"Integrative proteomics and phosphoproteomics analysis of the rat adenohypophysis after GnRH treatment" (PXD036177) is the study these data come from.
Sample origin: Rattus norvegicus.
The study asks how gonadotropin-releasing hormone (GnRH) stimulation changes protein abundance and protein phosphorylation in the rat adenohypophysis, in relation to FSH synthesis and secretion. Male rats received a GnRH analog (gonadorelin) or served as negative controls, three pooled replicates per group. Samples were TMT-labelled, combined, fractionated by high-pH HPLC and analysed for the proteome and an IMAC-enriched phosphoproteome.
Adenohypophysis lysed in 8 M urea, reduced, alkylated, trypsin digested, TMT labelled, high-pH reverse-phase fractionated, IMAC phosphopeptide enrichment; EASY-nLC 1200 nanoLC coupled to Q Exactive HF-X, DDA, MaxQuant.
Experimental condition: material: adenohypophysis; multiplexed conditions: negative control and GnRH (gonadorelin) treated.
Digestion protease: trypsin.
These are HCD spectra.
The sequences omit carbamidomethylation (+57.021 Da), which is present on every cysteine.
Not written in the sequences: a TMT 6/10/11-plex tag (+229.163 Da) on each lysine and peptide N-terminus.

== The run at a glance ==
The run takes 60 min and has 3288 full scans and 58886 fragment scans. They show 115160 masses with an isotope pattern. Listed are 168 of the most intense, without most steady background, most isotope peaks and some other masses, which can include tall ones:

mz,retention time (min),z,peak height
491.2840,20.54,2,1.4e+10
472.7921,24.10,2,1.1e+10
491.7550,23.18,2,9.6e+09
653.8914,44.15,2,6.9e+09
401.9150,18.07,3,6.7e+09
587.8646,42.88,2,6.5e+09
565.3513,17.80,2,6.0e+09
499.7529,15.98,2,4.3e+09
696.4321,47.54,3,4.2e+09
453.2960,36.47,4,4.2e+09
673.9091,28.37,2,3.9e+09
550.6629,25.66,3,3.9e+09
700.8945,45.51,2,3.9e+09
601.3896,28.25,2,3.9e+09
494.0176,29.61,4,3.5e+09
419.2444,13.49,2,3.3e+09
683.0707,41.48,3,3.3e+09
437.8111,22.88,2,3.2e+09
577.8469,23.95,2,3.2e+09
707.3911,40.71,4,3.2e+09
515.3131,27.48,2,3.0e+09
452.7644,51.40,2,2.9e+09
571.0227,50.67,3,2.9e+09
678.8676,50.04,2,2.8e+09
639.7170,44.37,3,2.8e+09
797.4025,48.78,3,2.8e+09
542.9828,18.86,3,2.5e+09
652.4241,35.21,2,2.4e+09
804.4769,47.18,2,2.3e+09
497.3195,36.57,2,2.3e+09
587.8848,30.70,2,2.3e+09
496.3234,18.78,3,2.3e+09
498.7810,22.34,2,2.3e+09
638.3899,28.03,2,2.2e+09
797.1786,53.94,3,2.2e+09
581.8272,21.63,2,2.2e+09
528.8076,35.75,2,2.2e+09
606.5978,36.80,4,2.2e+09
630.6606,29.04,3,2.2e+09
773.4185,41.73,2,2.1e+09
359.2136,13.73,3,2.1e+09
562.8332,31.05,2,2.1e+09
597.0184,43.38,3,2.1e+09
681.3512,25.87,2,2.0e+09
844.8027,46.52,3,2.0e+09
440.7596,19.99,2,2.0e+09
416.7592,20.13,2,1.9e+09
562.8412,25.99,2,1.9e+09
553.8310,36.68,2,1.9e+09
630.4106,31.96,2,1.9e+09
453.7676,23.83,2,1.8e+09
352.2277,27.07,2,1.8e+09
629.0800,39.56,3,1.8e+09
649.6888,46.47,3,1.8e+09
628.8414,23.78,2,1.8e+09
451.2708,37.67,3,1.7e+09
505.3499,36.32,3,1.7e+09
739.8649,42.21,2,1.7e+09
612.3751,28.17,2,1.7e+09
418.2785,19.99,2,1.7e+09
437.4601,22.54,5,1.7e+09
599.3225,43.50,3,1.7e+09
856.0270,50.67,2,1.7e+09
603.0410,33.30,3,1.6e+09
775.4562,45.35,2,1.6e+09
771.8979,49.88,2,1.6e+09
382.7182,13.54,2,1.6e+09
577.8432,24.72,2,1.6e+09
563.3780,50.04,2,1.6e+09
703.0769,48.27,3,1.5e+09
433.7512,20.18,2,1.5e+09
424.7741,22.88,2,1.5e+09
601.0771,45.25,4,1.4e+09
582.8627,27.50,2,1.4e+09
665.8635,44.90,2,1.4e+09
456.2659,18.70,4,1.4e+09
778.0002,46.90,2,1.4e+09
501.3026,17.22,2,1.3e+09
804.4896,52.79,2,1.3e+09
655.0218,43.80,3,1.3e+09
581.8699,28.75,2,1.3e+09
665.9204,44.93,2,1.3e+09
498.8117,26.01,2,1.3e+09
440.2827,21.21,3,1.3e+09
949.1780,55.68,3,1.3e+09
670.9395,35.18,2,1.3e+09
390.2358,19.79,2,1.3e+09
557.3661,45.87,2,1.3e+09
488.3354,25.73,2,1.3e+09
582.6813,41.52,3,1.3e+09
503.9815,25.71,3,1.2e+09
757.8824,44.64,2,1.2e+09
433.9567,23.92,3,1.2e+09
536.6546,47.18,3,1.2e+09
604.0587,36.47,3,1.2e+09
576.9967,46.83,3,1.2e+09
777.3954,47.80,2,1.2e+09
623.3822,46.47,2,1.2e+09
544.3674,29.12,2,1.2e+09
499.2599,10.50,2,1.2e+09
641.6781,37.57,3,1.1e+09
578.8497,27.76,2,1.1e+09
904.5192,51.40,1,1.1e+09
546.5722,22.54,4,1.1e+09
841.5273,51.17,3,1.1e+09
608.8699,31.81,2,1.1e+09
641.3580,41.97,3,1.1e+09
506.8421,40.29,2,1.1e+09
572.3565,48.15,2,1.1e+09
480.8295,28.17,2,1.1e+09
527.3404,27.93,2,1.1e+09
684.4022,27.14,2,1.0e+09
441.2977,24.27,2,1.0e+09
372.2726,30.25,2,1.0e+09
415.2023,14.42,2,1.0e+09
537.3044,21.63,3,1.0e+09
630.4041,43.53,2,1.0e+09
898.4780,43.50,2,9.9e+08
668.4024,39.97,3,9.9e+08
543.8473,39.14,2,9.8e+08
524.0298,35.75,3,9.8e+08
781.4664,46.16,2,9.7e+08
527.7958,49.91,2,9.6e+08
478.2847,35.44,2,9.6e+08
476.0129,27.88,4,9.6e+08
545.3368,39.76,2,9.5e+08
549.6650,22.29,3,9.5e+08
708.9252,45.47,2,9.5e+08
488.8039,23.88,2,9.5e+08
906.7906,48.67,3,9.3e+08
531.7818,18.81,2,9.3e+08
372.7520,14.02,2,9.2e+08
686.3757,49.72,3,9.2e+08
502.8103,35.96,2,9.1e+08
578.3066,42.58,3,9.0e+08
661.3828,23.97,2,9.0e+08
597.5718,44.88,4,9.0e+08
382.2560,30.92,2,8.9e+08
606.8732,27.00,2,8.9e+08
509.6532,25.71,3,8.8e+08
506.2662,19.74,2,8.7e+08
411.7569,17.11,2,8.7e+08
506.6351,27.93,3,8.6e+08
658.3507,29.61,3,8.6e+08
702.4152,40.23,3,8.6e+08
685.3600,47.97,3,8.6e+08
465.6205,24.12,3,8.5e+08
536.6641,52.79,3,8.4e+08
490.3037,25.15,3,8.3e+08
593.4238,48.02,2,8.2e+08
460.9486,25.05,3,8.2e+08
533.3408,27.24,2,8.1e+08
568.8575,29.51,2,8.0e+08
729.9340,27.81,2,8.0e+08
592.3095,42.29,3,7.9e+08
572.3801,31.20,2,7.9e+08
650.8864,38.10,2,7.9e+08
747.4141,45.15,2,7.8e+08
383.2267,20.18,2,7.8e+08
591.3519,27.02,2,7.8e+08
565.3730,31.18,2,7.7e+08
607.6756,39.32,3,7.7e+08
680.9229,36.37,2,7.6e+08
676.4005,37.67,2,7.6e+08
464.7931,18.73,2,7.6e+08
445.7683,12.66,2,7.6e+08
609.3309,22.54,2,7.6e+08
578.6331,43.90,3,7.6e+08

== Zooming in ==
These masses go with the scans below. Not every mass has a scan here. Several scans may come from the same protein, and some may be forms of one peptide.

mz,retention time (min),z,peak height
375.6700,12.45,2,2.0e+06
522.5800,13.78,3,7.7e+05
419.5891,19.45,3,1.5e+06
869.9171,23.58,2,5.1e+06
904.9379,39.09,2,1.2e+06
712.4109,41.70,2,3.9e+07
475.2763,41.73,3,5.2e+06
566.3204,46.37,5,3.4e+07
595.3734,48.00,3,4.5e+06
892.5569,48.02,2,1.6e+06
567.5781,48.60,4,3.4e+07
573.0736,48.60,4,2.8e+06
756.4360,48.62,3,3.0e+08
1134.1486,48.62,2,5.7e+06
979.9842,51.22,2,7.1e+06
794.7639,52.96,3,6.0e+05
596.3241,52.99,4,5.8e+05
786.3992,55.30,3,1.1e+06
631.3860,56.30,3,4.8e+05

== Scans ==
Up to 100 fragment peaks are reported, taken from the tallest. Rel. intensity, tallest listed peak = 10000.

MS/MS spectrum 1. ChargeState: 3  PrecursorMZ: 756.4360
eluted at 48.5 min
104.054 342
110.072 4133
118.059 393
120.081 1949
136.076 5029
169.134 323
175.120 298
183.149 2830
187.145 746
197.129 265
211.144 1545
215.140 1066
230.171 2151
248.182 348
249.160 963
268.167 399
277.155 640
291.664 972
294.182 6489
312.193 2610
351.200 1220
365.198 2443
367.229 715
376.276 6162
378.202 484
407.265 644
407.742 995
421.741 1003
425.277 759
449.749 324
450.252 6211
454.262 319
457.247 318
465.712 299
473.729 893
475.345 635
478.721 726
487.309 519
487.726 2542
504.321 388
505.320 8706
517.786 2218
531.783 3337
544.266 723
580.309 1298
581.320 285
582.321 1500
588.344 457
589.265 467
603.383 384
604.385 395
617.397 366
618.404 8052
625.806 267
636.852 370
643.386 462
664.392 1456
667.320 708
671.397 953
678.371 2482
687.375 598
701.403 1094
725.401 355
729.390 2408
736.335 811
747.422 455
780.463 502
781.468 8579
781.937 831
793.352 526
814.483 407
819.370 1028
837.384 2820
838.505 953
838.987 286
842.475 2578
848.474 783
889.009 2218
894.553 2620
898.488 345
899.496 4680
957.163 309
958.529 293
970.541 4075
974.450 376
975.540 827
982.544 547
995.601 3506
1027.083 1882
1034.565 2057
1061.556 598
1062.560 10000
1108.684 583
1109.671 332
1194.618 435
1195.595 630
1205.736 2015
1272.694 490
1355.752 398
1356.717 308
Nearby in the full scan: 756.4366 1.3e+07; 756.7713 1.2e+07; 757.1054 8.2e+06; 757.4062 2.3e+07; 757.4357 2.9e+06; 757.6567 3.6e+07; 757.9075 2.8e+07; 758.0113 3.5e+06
Labelled peaks:
110.072: immonium H
120.081: immonium F
136.076: immonium Y
183.149: PI-CO internal
187.145: IT-CO internal
197.129: IT-H2O internal
211.144: PI internal
215.140: IT internal
230.171: tag ion
249.160: LY-CO internal
277.155: LY internal
291.664: b3^2+
294.182: PIT-H2O internal
312.193: PIT internal
365.198: b4^2+
367.229: b1
376.276: y1
378.202: TLY internal
421.741: b5^2+
425.277: PITL internal
450.252: b6^2+
454.262: b2
487.309: y2-H2O
505.320: y2
531.783: b7^2+
580.309: b8^2+
582.321: b3
588.344: PITLY internal
618.404: y3
636.852: b9^2+
678.371: b10-H2O^2+
687.375: b10^2+
729.390: b4
781.468: y4
814.483: a5
842.475: b5
894.553: y5
899.496: b6
995.601: y6
1034.565: a7
1062.560: b7
1108.684: y7
1205.736: y8
1272.694: b9
1356.717: b10-NH3
Plausible peptides:
#1 HSQFIGYPITLYLEK [confident]
Source protein: Heat shock protein HSP 90-beta (Hsp90ab1, P34058)
Probable second peptide in the scan: DDEFTHLYTLIVRPDNTYEVK (4+, m/z 757.41): y2 475.345, b3 589.265, y3 604.385, b4 736.335, b5 837.384, b6 974.450, y6 982.544, y8 1194.618

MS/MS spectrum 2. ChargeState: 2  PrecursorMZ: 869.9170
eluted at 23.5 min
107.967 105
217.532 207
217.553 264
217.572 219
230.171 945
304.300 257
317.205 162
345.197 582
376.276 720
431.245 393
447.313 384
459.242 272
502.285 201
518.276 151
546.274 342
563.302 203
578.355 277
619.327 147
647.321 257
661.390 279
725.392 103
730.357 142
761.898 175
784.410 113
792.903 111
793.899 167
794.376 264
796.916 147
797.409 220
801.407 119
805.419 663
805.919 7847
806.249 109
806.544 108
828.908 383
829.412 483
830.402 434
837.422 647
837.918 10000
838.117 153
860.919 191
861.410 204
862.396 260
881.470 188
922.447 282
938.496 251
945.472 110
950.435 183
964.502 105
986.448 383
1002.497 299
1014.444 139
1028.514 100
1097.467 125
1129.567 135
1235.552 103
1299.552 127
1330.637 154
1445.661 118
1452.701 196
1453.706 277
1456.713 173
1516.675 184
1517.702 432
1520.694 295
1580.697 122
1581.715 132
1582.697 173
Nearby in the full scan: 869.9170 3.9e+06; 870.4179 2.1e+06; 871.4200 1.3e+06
Labelled peaks:
230.171: tag ion
317.205: a1
345.197: b1
376.276: y1
431.245: a2
447.313: y2
459.242: b2
518.276: a3
546.274: b3
578.355: y3
619.327: a4
647.321: b4
661.390: y4-CH4SO
725.392: y4
730.357: b5-CH4SO
837.918: p-CH4SO^2+
860.919: p-H2O^2+
861.410: p-NH3^2+
945.472: y6
986.448: a7
1014.444: b7
1028.514: y7-CH4SO
1129.567: y8-CH4SO
1299.552: b10-CH4SO
1330.637: y10-CH4SO
Plausible peptides:
#1 DNSTM[+15.9949]GYM[+15.9949]MAK [fairly confident]
Source protein: Heat shock protein HSP 90-beta (Hsp90ab1, P34058)

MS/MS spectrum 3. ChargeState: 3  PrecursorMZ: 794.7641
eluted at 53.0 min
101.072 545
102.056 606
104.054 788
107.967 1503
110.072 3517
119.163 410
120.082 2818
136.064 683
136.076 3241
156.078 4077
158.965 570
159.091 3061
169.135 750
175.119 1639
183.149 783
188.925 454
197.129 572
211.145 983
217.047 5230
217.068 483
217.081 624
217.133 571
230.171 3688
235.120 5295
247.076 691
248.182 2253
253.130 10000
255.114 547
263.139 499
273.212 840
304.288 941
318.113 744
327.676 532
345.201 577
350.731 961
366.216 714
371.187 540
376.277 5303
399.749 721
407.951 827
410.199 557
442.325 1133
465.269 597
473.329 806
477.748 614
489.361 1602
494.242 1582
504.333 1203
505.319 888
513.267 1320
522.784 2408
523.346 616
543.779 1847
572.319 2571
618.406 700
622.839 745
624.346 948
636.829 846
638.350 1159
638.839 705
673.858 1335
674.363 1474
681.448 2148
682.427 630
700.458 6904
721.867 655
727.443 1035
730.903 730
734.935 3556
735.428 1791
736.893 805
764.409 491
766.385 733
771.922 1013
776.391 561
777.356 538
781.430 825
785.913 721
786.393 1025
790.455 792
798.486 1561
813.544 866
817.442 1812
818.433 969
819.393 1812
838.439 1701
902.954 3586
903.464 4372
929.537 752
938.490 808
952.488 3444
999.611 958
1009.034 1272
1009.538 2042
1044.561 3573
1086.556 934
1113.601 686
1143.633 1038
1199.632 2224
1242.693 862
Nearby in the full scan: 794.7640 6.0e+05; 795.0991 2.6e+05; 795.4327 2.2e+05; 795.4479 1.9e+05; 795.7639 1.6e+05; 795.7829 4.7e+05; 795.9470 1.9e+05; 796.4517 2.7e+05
Labelled peaks:
102.056: immonium E
104.054: immonium M
110.072: immonium H
156.078: y1
230.171: tag ion
235.120: y2-H2O
253.130: y2
345.201: y6-H2O^2+
366.216: y3
477.748: b6^2+
513.267: b7^2+
622.839: y11^2+
638.350: b9^2+
673.858: b10^2+
674.363: b10^2+ isotope
771.922: b12-H2O^2+
817.442: b5
838.439: b13^2+
902.954: b14^2+
903.464: b14^2+ isotope
952.488: b15^2+
1009.034: b16^2+
1009.538: b16^2+ isotope
Plausible peptides:
#1 MEIVDHALHALTDEVIIPH [confident]
Source protein: Catenin delta 1 (Ctnnd1, A0ABK0LIE1)

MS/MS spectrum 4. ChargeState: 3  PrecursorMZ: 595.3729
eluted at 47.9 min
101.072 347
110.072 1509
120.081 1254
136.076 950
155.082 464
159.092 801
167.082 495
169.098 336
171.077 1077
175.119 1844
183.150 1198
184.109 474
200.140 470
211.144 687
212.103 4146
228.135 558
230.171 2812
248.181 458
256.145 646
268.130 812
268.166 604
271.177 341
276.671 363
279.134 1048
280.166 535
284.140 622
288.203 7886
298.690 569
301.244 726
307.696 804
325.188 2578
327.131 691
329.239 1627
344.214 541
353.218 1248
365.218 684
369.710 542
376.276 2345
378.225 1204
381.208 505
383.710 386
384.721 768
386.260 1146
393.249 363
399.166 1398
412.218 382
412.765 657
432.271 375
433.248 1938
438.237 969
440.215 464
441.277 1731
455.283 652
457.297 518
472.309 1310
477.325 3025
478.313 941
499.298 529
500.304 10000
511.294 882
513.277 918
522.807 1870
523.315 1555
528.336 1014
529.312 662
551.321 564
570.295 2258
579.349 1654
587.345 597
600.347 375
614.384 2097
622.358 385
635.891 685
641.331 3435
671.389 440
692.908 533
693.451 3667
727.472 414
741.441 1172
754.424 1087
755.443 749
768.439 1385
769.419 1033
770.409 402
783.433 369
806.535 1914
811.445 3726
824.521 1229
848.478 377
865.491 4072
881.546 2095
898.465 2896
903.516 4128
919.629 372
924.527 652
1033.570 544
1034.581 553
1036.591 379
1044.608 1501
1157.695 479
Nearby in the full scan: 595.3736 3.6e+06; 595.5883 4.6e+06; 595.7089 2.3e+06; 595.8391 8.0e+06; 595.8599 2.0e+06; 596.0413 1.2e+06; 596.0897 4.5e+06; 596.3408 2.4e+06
Labelled peaks:
175.119: y1
230.171: tag ion
301.244: a1
329.239: b1
384.721: y8^2+
433.248: y9^2+
529.312: y5
600.347: y6
671.389: y7
693.451: b5
768.439: y8
806.535: b6
865.491: y9
919.629: b7
Plausible peptides:
#1 VPPAVIIPPAAPLSGR [confident]
Source protein: Serine/threonine-protein kinase WNK1 (Wnk1, Q9JIH7)
Probable second peptide in the scan: VGNPWDPNILYGPLHTK (4+, m/z 595.59): y1 376.276, b2 386.260, y2 477.325, b3 500.304, y3 614.384, y4 727.472, b5 783.433, y5 824.521, y6 881.546, b6 898.465, y7 1044.608, y8 1157.695

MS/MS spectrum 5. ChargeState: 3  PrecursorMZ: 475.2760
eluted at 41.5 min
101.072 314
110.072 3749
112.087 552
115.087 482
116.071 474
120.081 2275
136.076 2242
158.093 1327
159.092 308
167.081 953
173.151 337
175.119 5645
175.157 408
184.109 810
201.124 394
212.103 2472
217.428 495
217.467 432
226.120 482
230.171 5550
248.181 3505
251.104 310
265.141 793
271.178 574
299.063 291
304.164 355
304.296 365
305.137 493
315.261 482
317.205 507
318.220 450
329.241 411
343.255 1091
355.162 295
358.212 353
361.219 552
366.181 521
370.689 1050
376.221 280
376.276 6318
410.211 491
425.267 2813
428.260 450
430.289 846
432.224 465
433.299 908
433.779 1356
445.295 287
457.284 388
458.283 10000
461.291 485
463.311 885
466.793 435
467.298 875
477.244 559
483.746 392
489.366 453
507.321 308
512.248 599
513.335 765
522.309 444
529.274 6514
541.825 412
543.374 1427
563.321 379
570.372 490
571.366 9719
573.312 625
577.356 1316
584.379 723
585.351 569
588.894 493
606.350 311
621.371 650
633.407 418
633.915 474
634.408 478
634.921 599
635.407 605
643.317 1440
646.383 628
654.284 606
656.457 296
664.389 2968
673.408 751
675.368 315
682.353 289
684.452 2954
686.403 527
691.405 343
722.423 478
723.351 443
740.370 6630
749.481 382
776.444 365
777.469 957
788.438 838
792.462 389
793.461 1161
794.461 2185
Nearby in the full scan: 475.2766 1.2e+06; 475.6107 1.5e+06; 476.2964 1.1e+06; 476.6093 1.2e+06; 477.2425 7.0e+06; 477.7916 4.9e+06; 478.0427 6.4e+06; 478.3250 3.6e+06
Labelled peaks:
101.072: immonium Q
112.087: immonium R-NH3
158.093: y1-NH3
175.119: y1
184.109: PN-CO internal
212.103: PN internal
226.120: PQ internal
230.171: tag ion
265.141: y4^2+
304.164: y2
315.261: a1
343.255: b1
355.162: PQE internal
370.689: y6^2+
430.289: a2
432.224: y3
458.283: b2
512.248: y4-NH3
529.274: y4
543.374: a3
571.366: b3
643.317: y5
656.457: a4
684.452: b4
723.351: y6-NH3
740.370: y6
Plausible peptides:
#1 IDIIPNPQER [confident]
Source protein: Heat shock protein HSP 90-beta (Hsp90ab1, P34058)

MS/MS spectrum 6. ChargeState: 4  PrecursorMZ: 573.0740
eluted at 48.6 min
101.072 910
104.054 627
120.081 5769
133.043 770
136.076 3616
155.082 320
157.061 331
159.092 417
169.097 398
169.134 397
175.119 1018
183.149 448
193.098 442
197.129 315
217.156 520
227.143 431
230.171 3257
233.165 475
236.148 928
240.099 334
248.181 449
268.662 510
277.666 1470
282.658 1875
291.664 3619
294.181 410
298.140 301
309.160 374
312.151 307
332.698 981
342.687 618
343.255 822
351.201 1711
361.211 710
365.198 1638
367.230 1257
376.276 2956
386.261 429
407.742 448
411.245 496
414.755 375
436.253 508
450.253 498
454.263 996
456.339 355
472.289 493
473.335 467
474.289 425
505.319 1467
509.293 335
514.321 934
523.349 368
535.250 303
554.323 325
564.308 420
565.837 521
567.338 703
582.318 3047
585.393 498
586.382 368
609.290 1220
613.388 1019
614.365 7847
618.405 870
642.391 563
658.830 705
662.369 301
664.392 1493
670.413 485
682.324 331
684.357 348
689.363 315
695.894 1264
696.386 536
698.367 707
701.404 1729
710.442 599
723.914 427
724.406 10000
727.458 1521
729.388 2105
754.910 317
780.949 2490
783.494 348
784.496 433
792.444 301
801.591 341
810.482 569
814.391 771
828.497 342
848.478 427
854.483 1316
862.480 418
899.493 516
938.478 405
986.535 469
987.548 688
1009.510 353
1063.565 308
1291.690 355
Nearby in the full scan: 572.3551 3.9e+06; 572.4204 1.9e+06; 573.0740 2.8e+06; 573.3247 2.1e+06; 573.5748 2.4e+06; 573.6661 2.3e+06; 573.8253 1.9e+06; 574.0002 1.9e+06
Labelled peaks: none made
Plausible peptides: unidentified

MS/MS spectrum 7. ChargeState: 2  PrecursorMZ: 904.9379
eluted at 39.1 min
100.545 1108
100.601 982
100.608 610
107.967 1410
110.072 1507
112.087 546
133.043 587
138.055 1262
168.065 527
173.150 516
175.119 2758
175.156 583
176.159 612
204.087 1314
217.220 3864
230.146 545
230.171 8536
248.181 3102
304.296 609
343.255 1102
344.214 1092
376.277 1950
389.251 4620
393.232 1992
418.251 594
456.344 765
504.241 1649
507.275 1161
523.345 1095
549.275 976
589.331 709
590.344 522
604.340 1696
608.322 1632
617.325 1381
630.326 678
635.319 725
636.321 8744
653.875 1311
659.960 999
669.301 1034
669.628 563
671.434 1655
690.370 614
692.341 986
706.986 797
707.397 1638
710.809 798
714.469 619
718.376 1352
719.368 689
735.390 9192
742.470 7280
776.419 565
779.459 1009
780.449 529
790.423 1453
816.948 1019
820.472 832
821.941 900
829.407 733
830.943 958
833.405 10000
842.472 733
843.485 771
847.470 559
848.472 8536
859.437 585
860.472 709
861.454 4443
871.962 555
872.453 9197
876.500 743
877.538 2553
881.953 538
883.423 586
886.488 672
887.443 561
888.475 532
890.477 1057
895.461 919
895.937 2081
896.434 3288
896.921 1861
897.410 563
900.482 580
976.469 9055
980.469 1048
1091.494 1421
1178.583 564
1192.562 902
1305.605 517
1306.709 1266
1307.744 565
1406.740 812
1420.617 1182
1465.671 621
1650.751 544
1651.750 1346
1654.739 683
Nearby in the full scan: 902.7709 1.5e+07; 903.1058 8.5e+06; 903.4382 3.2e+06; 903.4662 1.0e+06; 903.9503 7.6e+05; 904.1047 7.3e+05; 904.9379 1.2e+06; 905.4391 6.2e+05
Labelled peaks:
110.072: immonium H
112.087: immonium R-NH3
133.043: immonium C(cam)
175.119: y1
230.171: tag ion
344.214: b1
389.251: y3
504.241: b2
589.331: a3
617.325: b3
635.319: y5
692.341: y6
710.809: b10^2+
718.376: b4
829.407: y7
833.405: b5
895.937: p-H2O^2+
896.434: p-H2O^2+ isotope
976.469: y8
980.469: b6
1091.494: y9
1305.605: b9
1420.617: b10
1465.671: y12
Plausible peptides:
#1 NCLTN[+0.9840]FHGMDLTR [confident]
Source protein: Small ribosomal subunit protein eS1 (Rps3a, P49242)

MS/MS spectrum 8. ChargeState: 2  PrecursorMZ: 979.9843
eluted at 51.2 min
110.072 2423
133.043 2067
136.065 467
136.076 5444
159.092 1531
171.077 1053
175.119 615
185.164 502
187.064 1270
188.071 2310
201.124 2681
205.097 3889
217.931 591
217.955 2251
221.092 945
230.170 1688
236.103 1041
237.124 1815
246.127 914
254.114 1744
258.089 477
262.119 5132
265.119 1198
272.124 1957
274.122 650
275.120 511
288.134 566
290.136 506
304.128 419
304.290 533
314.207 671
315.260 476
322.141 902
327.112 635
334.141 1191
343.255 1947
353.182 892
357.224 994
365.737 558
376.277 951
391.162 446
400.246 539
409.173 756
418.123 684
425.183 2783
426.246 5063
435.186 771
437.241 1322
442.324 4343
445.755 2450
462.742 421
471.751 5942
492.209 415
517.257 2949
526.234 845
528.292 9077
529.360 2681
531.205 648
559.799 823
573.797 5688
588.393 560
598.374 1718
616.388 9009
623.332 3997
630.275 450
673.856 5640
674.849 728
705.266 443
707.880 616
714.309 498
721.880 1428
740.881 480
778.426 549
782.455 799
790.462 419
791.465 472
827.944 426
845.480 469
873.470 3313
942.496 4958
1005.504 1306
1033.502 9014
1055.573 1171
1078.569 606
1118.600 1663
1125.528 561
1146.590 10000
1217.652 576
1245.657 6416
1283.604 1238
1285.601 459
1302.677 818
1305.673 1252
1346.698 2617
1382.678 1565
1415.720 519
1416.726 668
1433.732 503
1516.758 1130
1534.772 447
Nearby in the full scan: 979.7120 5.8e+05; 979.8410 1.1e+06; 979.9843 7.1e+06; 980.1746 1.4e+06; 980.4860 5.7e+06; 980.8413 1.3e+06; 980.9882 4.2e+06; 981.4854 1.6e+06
Labelled peaks:
133.043: immonium C(cam)
136.076: immonium Y
159.092: immonium W
201.124: VT internal
205.097: y1
221.092: YG internal
230.170: tag ion
237.124: TY-CO internal
246.127: CI-CO internal
254.114: SSP-H2O internal
258.089: PC internal
262.119: y2
265.119: TY internal
272.124: SSP internal
274.122: CI internal
290.136: TST internal
304.128: TYG-H2O internal
314.207: IVT internal
315.260: a1
322.141: TYG internal
343.255: b1
409.173: STYG internal
418.123: PCC internal
425.183: y3
442.324: b2
526.234: y4
529.360: b3
531.205: PCCI internal
588.393: a4
598.374: b4-H2O
616.388: b4
630.275: PCCIV internal
714.309: y6
845.480: a6
873.470: b6
1005.504: a7
1033.502: b7
1146.590: b8
1245.657: b9
1346.698: b10
1415.720: b11-H2O
1416.726: b11-H2O isotope
1433.732: b11
1516.758: b12-H2O
1534.772: b12
Plausible peptides:
#1 LVSSPCCIVTSTYGW [confident]
Source protein: Heat shock protein HSP 90-beta (Hsp90ab1, P34058)

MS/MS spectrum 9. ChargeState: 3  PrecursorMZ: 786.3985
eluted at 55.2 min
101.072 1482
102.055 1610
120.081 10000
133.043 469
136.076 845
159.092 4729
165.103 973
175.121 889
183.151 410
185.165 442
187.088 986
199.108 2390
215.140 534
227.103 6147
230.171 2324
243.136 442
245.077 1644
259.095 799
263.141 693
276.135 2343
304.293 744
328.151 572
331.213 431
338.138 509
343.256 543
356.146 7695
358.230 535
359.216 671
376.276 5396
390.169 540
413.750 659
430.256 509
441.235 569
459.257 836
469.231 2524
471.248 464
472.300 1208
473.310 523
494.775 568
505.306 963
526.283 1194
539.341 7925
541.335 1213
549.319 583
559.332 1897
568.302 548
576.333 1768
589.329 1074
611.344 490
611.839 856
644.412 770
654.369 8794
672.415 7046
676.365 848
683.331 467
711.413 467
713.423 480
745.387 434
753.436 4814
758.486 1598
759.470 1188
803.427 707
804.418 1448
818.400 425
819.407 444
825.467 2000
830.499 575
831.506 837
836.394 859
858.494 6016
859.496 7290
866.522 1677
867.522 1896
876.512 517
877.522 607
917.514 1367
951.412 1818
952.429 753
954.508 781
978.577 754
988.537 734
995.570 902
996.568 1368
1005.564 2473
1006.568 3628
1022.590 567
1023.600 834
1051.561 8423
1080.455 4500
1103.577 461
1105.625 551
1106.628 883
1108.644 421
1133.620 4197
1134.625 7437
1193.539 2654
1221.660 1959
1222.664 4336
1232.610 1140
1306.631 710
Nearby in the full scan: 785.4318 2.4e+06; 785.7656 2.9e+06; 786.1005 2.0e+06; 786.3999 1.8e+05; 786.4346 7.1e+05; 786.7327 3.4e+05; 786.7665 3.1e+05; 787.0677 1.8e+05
Labelled peaks:
102.055: immonium E
120.081: immonium F
133.043: immonium C(cam)
136.076: immonium Y
175.121: y1
230.171: tag ion
343.256: b1
526.283: y8^2+
549.319: y4
589.329: b3
676.365: b4
825.467: y6
836.394: b5
951.412: b6
954.508: y7
1051.561: y8
1080.455: b7
1193.539: b8
1306.631: b9
Plausible peptides:
#1 IMDSCDELIPEYLNFIR [confident]
Source protein: Heat shock protein HSP 90-beta (Hsp90ab1, P34058)

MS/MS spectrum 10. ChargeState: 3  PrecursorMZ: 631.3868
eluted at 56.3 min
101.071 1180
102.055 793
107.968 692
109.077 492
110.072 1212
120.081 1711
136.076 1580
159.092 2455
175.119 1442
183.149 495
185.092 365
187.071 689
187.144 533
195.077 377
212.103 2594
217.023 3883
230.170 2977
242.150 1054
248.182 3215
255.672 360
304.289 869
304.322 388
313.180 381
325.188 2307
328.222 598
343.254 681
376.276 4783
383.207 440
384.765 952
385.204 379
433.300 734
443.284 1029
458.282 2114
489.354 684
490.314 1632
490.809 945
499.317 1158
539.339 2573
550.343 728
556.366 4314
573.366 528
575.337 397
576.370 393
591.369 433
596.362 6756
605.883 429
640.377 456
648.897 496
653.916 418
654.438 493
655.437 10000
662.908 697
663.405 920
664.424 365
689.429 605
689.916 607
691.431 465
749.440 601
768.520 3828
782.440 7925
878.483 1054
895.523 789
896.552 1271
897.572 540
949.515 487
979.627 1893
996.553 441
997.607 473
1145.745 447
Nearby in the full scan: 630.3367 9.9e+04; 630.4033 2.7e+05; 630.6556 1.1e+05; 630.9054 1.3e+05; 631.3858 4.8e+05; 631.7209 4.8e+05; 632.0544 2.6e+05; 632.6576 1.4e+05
Labelled peaks:
101.071: immonium Q
136.076: immonium Y
159.092: immonium W
230.170: tag ion
242.150: LQ internal
376.276: y1
383.207: y4-NH3^2+
443.284: b3
539.339: y2
556.366: b4
596.362: y3
655.437: b5
768.520: b6
782.440: y4
895.523: y5
979.627: b8-H2O
Plausible peptides:
#1 AAALVLQTIWGYK [confident]
Source protein: Catenin delta 1 (Ctnnd1, A0ABK0LIE1)

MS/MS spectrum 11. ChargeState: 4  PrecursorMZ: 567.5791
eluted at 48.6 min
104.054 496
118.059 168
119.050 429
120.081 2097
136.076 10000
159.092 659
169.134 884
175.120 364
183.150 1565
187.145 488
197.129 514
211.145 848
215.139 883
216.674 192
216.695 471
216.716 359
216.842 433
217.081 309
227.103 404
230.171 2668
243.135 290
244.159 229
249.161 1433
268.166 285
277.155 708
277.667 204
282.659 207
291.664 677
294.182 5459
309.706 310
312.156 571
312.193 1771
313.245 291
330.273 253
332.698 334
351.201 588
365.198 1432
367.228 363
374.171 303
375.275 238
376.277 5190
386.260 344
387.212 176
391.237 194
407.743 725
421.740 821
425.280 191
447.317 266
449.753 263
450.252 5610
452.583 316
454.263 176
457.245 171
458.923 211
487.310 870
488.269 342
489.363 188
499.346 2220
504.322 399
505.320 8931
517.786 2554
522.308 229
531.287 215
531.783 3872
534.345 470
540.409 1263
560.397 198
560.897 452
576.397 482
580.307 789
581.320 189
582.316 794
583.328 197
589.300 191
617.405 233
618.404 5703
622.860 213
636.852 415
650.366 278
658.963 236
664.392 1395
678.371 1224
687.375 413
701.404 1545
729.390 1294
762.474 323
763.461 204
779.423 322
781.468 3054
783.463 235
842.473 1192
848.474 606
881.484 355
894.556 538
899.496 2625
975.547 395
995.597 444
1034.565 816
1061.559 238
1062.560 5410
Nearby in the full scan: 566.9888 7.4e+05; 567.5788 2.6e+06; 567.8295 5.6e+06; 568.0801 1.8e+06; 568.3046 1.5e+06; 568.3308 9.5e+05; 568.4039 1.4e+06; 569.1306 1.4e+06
Same neutral mass as scan 1, in a different charge state and at about the same time. Shared peaks include scan 1's b9^2+, b10^2+, y1, y2, y3, y4, y5 and y6.
Labelled peaks:
120.081: immonium F
136.076: immonium Y
183.150: PI-CO internal
187.145: IT-CO internal
197.129: IT-H2O internal
211.145: PI internal
215.139: IT internal
230.171: tag ion
243.135: LE internal
244.159: y2-H2O^2+
249.161: LY-CO internal
277.155: LY internal
282.659: b3-H2O^2+
291.664: b3^2+
294.182: PIT-H2O internal
309.706: y3^2+
312.193: PIT internal
365.198: b4^2+
367.228: b1
376.277: y1
391.237: y4^2+
421.740: b5^2+
425.280: PITL internal
450.252: b6^2+
454.263: b2
487.310: y2-H2O
505.320: y2
531.783: b7^2+
580.307: b8^2+
582.316: b3
618.404: y3
636.852: b9^2+
678.371: b10-H2O^2+
687.375: b10^2+
729.390: b4
763.461: y4-H2O
781.468: y4
842.473: b5
881.484: b6-H2O
894.556: y5
899.496: b6
995.597: y6
1034.565: a7
1062.560: b7
Plausible peptides:
#1 HSQFIGYPITLYLEK [confident]
Source protein: Heat shock protein HSP 90-beta (Hsp90ab1, P34058)

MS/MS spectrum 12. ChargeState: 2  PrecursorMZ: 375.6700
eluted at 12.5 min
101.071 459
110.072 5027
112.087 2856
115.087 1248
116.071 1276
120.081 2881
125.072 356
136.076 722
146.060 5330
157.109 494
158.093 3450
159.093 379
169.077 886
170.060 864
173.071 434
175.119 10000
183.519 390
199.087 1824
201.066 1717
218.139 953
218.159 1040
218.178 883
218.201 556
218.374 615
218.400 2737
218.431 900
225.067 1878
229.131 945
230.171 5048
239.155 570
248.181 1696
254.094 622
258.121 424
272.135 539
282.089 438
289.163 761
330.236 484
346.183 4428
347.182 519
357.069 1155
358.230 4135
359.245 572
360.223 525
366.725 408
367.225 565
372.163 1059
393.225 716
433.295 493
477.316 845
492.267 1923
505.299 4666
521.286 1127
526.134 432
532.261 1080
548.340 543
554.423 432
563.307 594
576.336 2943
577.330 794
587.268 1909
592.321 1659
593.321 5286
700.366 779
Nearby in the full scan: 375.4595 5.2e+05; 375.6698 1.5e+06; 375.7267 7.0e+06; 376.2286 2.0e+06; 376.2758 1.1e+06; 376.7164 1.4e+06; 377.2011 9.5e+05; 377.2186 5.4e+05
Labelled peaks: none made
Plausible peptides: unknown

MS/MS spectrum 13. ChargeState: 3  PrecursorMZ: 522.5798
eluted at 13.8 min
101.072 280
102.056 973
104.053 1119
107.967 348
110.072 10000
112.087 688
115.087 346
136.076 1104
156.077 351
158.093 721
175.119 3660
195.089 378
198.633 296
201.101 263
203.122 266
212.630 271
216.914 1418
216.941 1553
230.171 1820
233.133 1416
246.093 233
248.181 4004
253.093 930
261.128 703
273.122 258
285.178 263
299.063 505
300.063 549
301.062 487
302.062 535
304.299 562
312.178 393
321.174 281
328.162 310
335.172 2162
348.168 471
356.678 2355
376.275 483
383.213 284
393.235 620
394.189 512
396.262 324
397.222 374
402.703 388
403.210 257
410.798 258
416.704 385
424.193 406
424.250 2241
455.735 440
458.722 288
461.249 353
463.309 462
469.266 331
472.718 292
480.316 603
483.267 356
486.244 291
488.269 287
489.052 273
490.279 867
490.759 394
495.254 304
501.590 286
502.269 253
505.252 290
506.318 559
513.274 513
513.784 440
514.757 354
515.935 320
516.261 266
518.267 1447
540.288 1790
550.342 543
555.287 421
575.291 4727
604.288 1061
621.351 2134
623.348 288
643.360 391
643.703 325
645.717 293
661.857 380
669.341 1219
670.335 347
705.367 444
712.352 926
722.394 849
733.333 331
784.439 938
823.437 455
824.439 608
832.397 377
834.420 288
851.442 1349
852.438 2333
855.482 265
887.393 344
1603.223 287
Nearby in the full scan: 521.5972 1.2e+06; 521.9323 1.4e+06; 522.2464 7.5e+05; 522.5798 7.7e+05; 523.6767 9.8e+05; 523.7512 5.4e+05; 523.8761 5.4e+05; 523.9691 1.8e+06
Labelled peaks:
102.056: immonium E
104.053: immonium M
110.072: immonium H
112.087: immonium R-NH3
136.076: immonium Y
158.093: y1-NH3
175.119: y1
212.630: b2^2+
230.171: tag ion
335.172: b4^2+
396.262: a2
416.704: b5^2+
424.250: b2
472.718: b6-NH3^2+
555.287: b3
604.288: y6
669.341: b4
733.333: y7
832.397: b5
Plausible peptides:
#1 GHMNYEGP[+15.9949]GMAR isolated at M+1 [leaning]
#2 GHMNYEGPGM[+15.9949]AR isolated at M+1 [doubtful]
Source protein: Serine/threonine-protein kinase WNK1 (Wnk1, Q9JIH7)

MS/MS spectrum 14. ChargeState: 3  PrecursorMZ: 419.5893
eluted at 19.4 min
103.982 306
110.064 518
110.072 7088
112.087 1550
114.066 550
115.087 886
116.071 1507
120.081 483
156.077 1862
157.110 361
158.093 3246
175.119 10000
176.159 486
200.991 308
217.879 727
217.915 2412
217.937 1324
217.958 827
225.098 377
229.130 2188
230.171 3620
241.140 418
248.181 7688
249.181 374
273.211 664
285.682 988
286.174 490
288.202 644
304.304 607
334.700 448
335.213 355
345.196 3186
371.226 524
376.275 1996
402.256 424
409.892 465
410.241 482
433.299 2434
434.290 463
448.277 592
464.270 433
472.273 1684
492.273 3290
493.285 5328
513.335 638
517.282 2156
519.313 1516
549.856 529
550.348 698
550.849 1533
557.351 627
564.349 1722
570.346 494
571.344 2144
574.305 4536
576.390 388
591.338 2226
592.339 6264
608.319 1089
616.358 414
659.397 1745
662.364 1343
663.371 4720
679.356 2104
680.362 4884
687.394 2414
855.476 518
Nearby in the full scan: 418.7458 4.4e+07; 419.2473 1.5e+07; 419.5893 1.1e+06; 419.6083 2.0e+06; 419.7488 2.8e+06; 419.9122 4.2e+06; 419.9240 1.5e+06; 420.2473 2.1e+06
Labelled peaks:
110.072: immonium H
120.081: immonium F
230.171: tag ion
285.682: y3^2+
376.275: y1
433.299: y2
448.277: b2
519.313: b3
570.346: y3
616.358: b4
687.394: b5
Plausible peptides:
#1 FAAPAHGK [confident]
Source protein: RING finger protein 150 (Rnf150, D3ZV56)

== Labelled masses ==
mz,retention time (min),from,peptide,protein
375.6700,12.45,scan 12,unassigned,-
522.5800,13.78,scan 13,GHMNYEGP[+15.9949]GMAR isolated at M+1 (site uncertain),Wnk1
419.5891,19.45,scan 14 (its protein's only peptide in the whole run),FAAPAHGK,Rnf150 (rests on one peptide)
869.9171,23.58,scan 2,DNSTM[+15.9949]GYM[+15.9949]MAK,Hsp90ab1
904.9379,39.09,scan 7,NCLTN[+0.9840]FHGMDLTR,Rps3a
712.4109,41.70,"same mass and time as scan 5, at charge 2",IDIIPNPQER,Hsp90ab1
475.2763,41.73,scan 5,IDIIPNPQER,Hsp90ab1
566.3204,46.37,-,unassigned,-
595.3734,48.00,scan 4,VPPAVIIPPAAPLSGR,Wnk1
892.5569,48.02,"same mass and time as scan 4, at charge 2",VPPAVIIPPAAPLSGR,Wnk1
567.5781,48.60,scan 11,HSQFIGYPITLYLEK,Hsp90ab1
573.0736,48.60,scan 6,unassigned,-
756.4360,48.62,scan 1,HSQFIGYPITLYLEK,Hsp90ab1
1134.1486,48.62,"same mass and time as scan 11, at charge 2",HSQFIGYPITLYLEK,Hsp90ab1
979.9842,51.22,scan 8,LVSSPCCIVTSTYGW,Hsp90ab1
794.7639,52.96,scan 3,MEIVDHALHALTDEVIIPH,Ctnnd1
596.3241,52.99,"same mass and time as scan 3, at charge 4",MEIVDHALHALTDEVIIPH,Ctnnd1
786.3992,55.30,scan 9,IMDSCDELIPEYLNFIR,Hsp90ab1
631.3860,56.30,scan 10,AAALVLQTIWGYK,Ctnnd1

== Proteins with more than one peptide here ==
- Scans 1, 2, 5, 8, 9 and 11: 5 peptides of Heat shock protein HSP 90-beta (Hsp90ab1, P34058). These scans cover residues 73-82, 205-219, 362-378, 584-598 and 613-623 of its 724 residues.
- Scans 3 and 10: 2 peptides of Catenin delta 1 (Ctnnd1, A0ABK0LIE1). These scans cover residues 487-505 and 821-833 of its 967 residues.
- Scans 4 and 13: 2 peptides of Serine/threonine-protein kinase WNK1 (Wnk1, Q9JIH7). These scans cover residues 1852-1867 and 2016-2027 of its 2126 residues.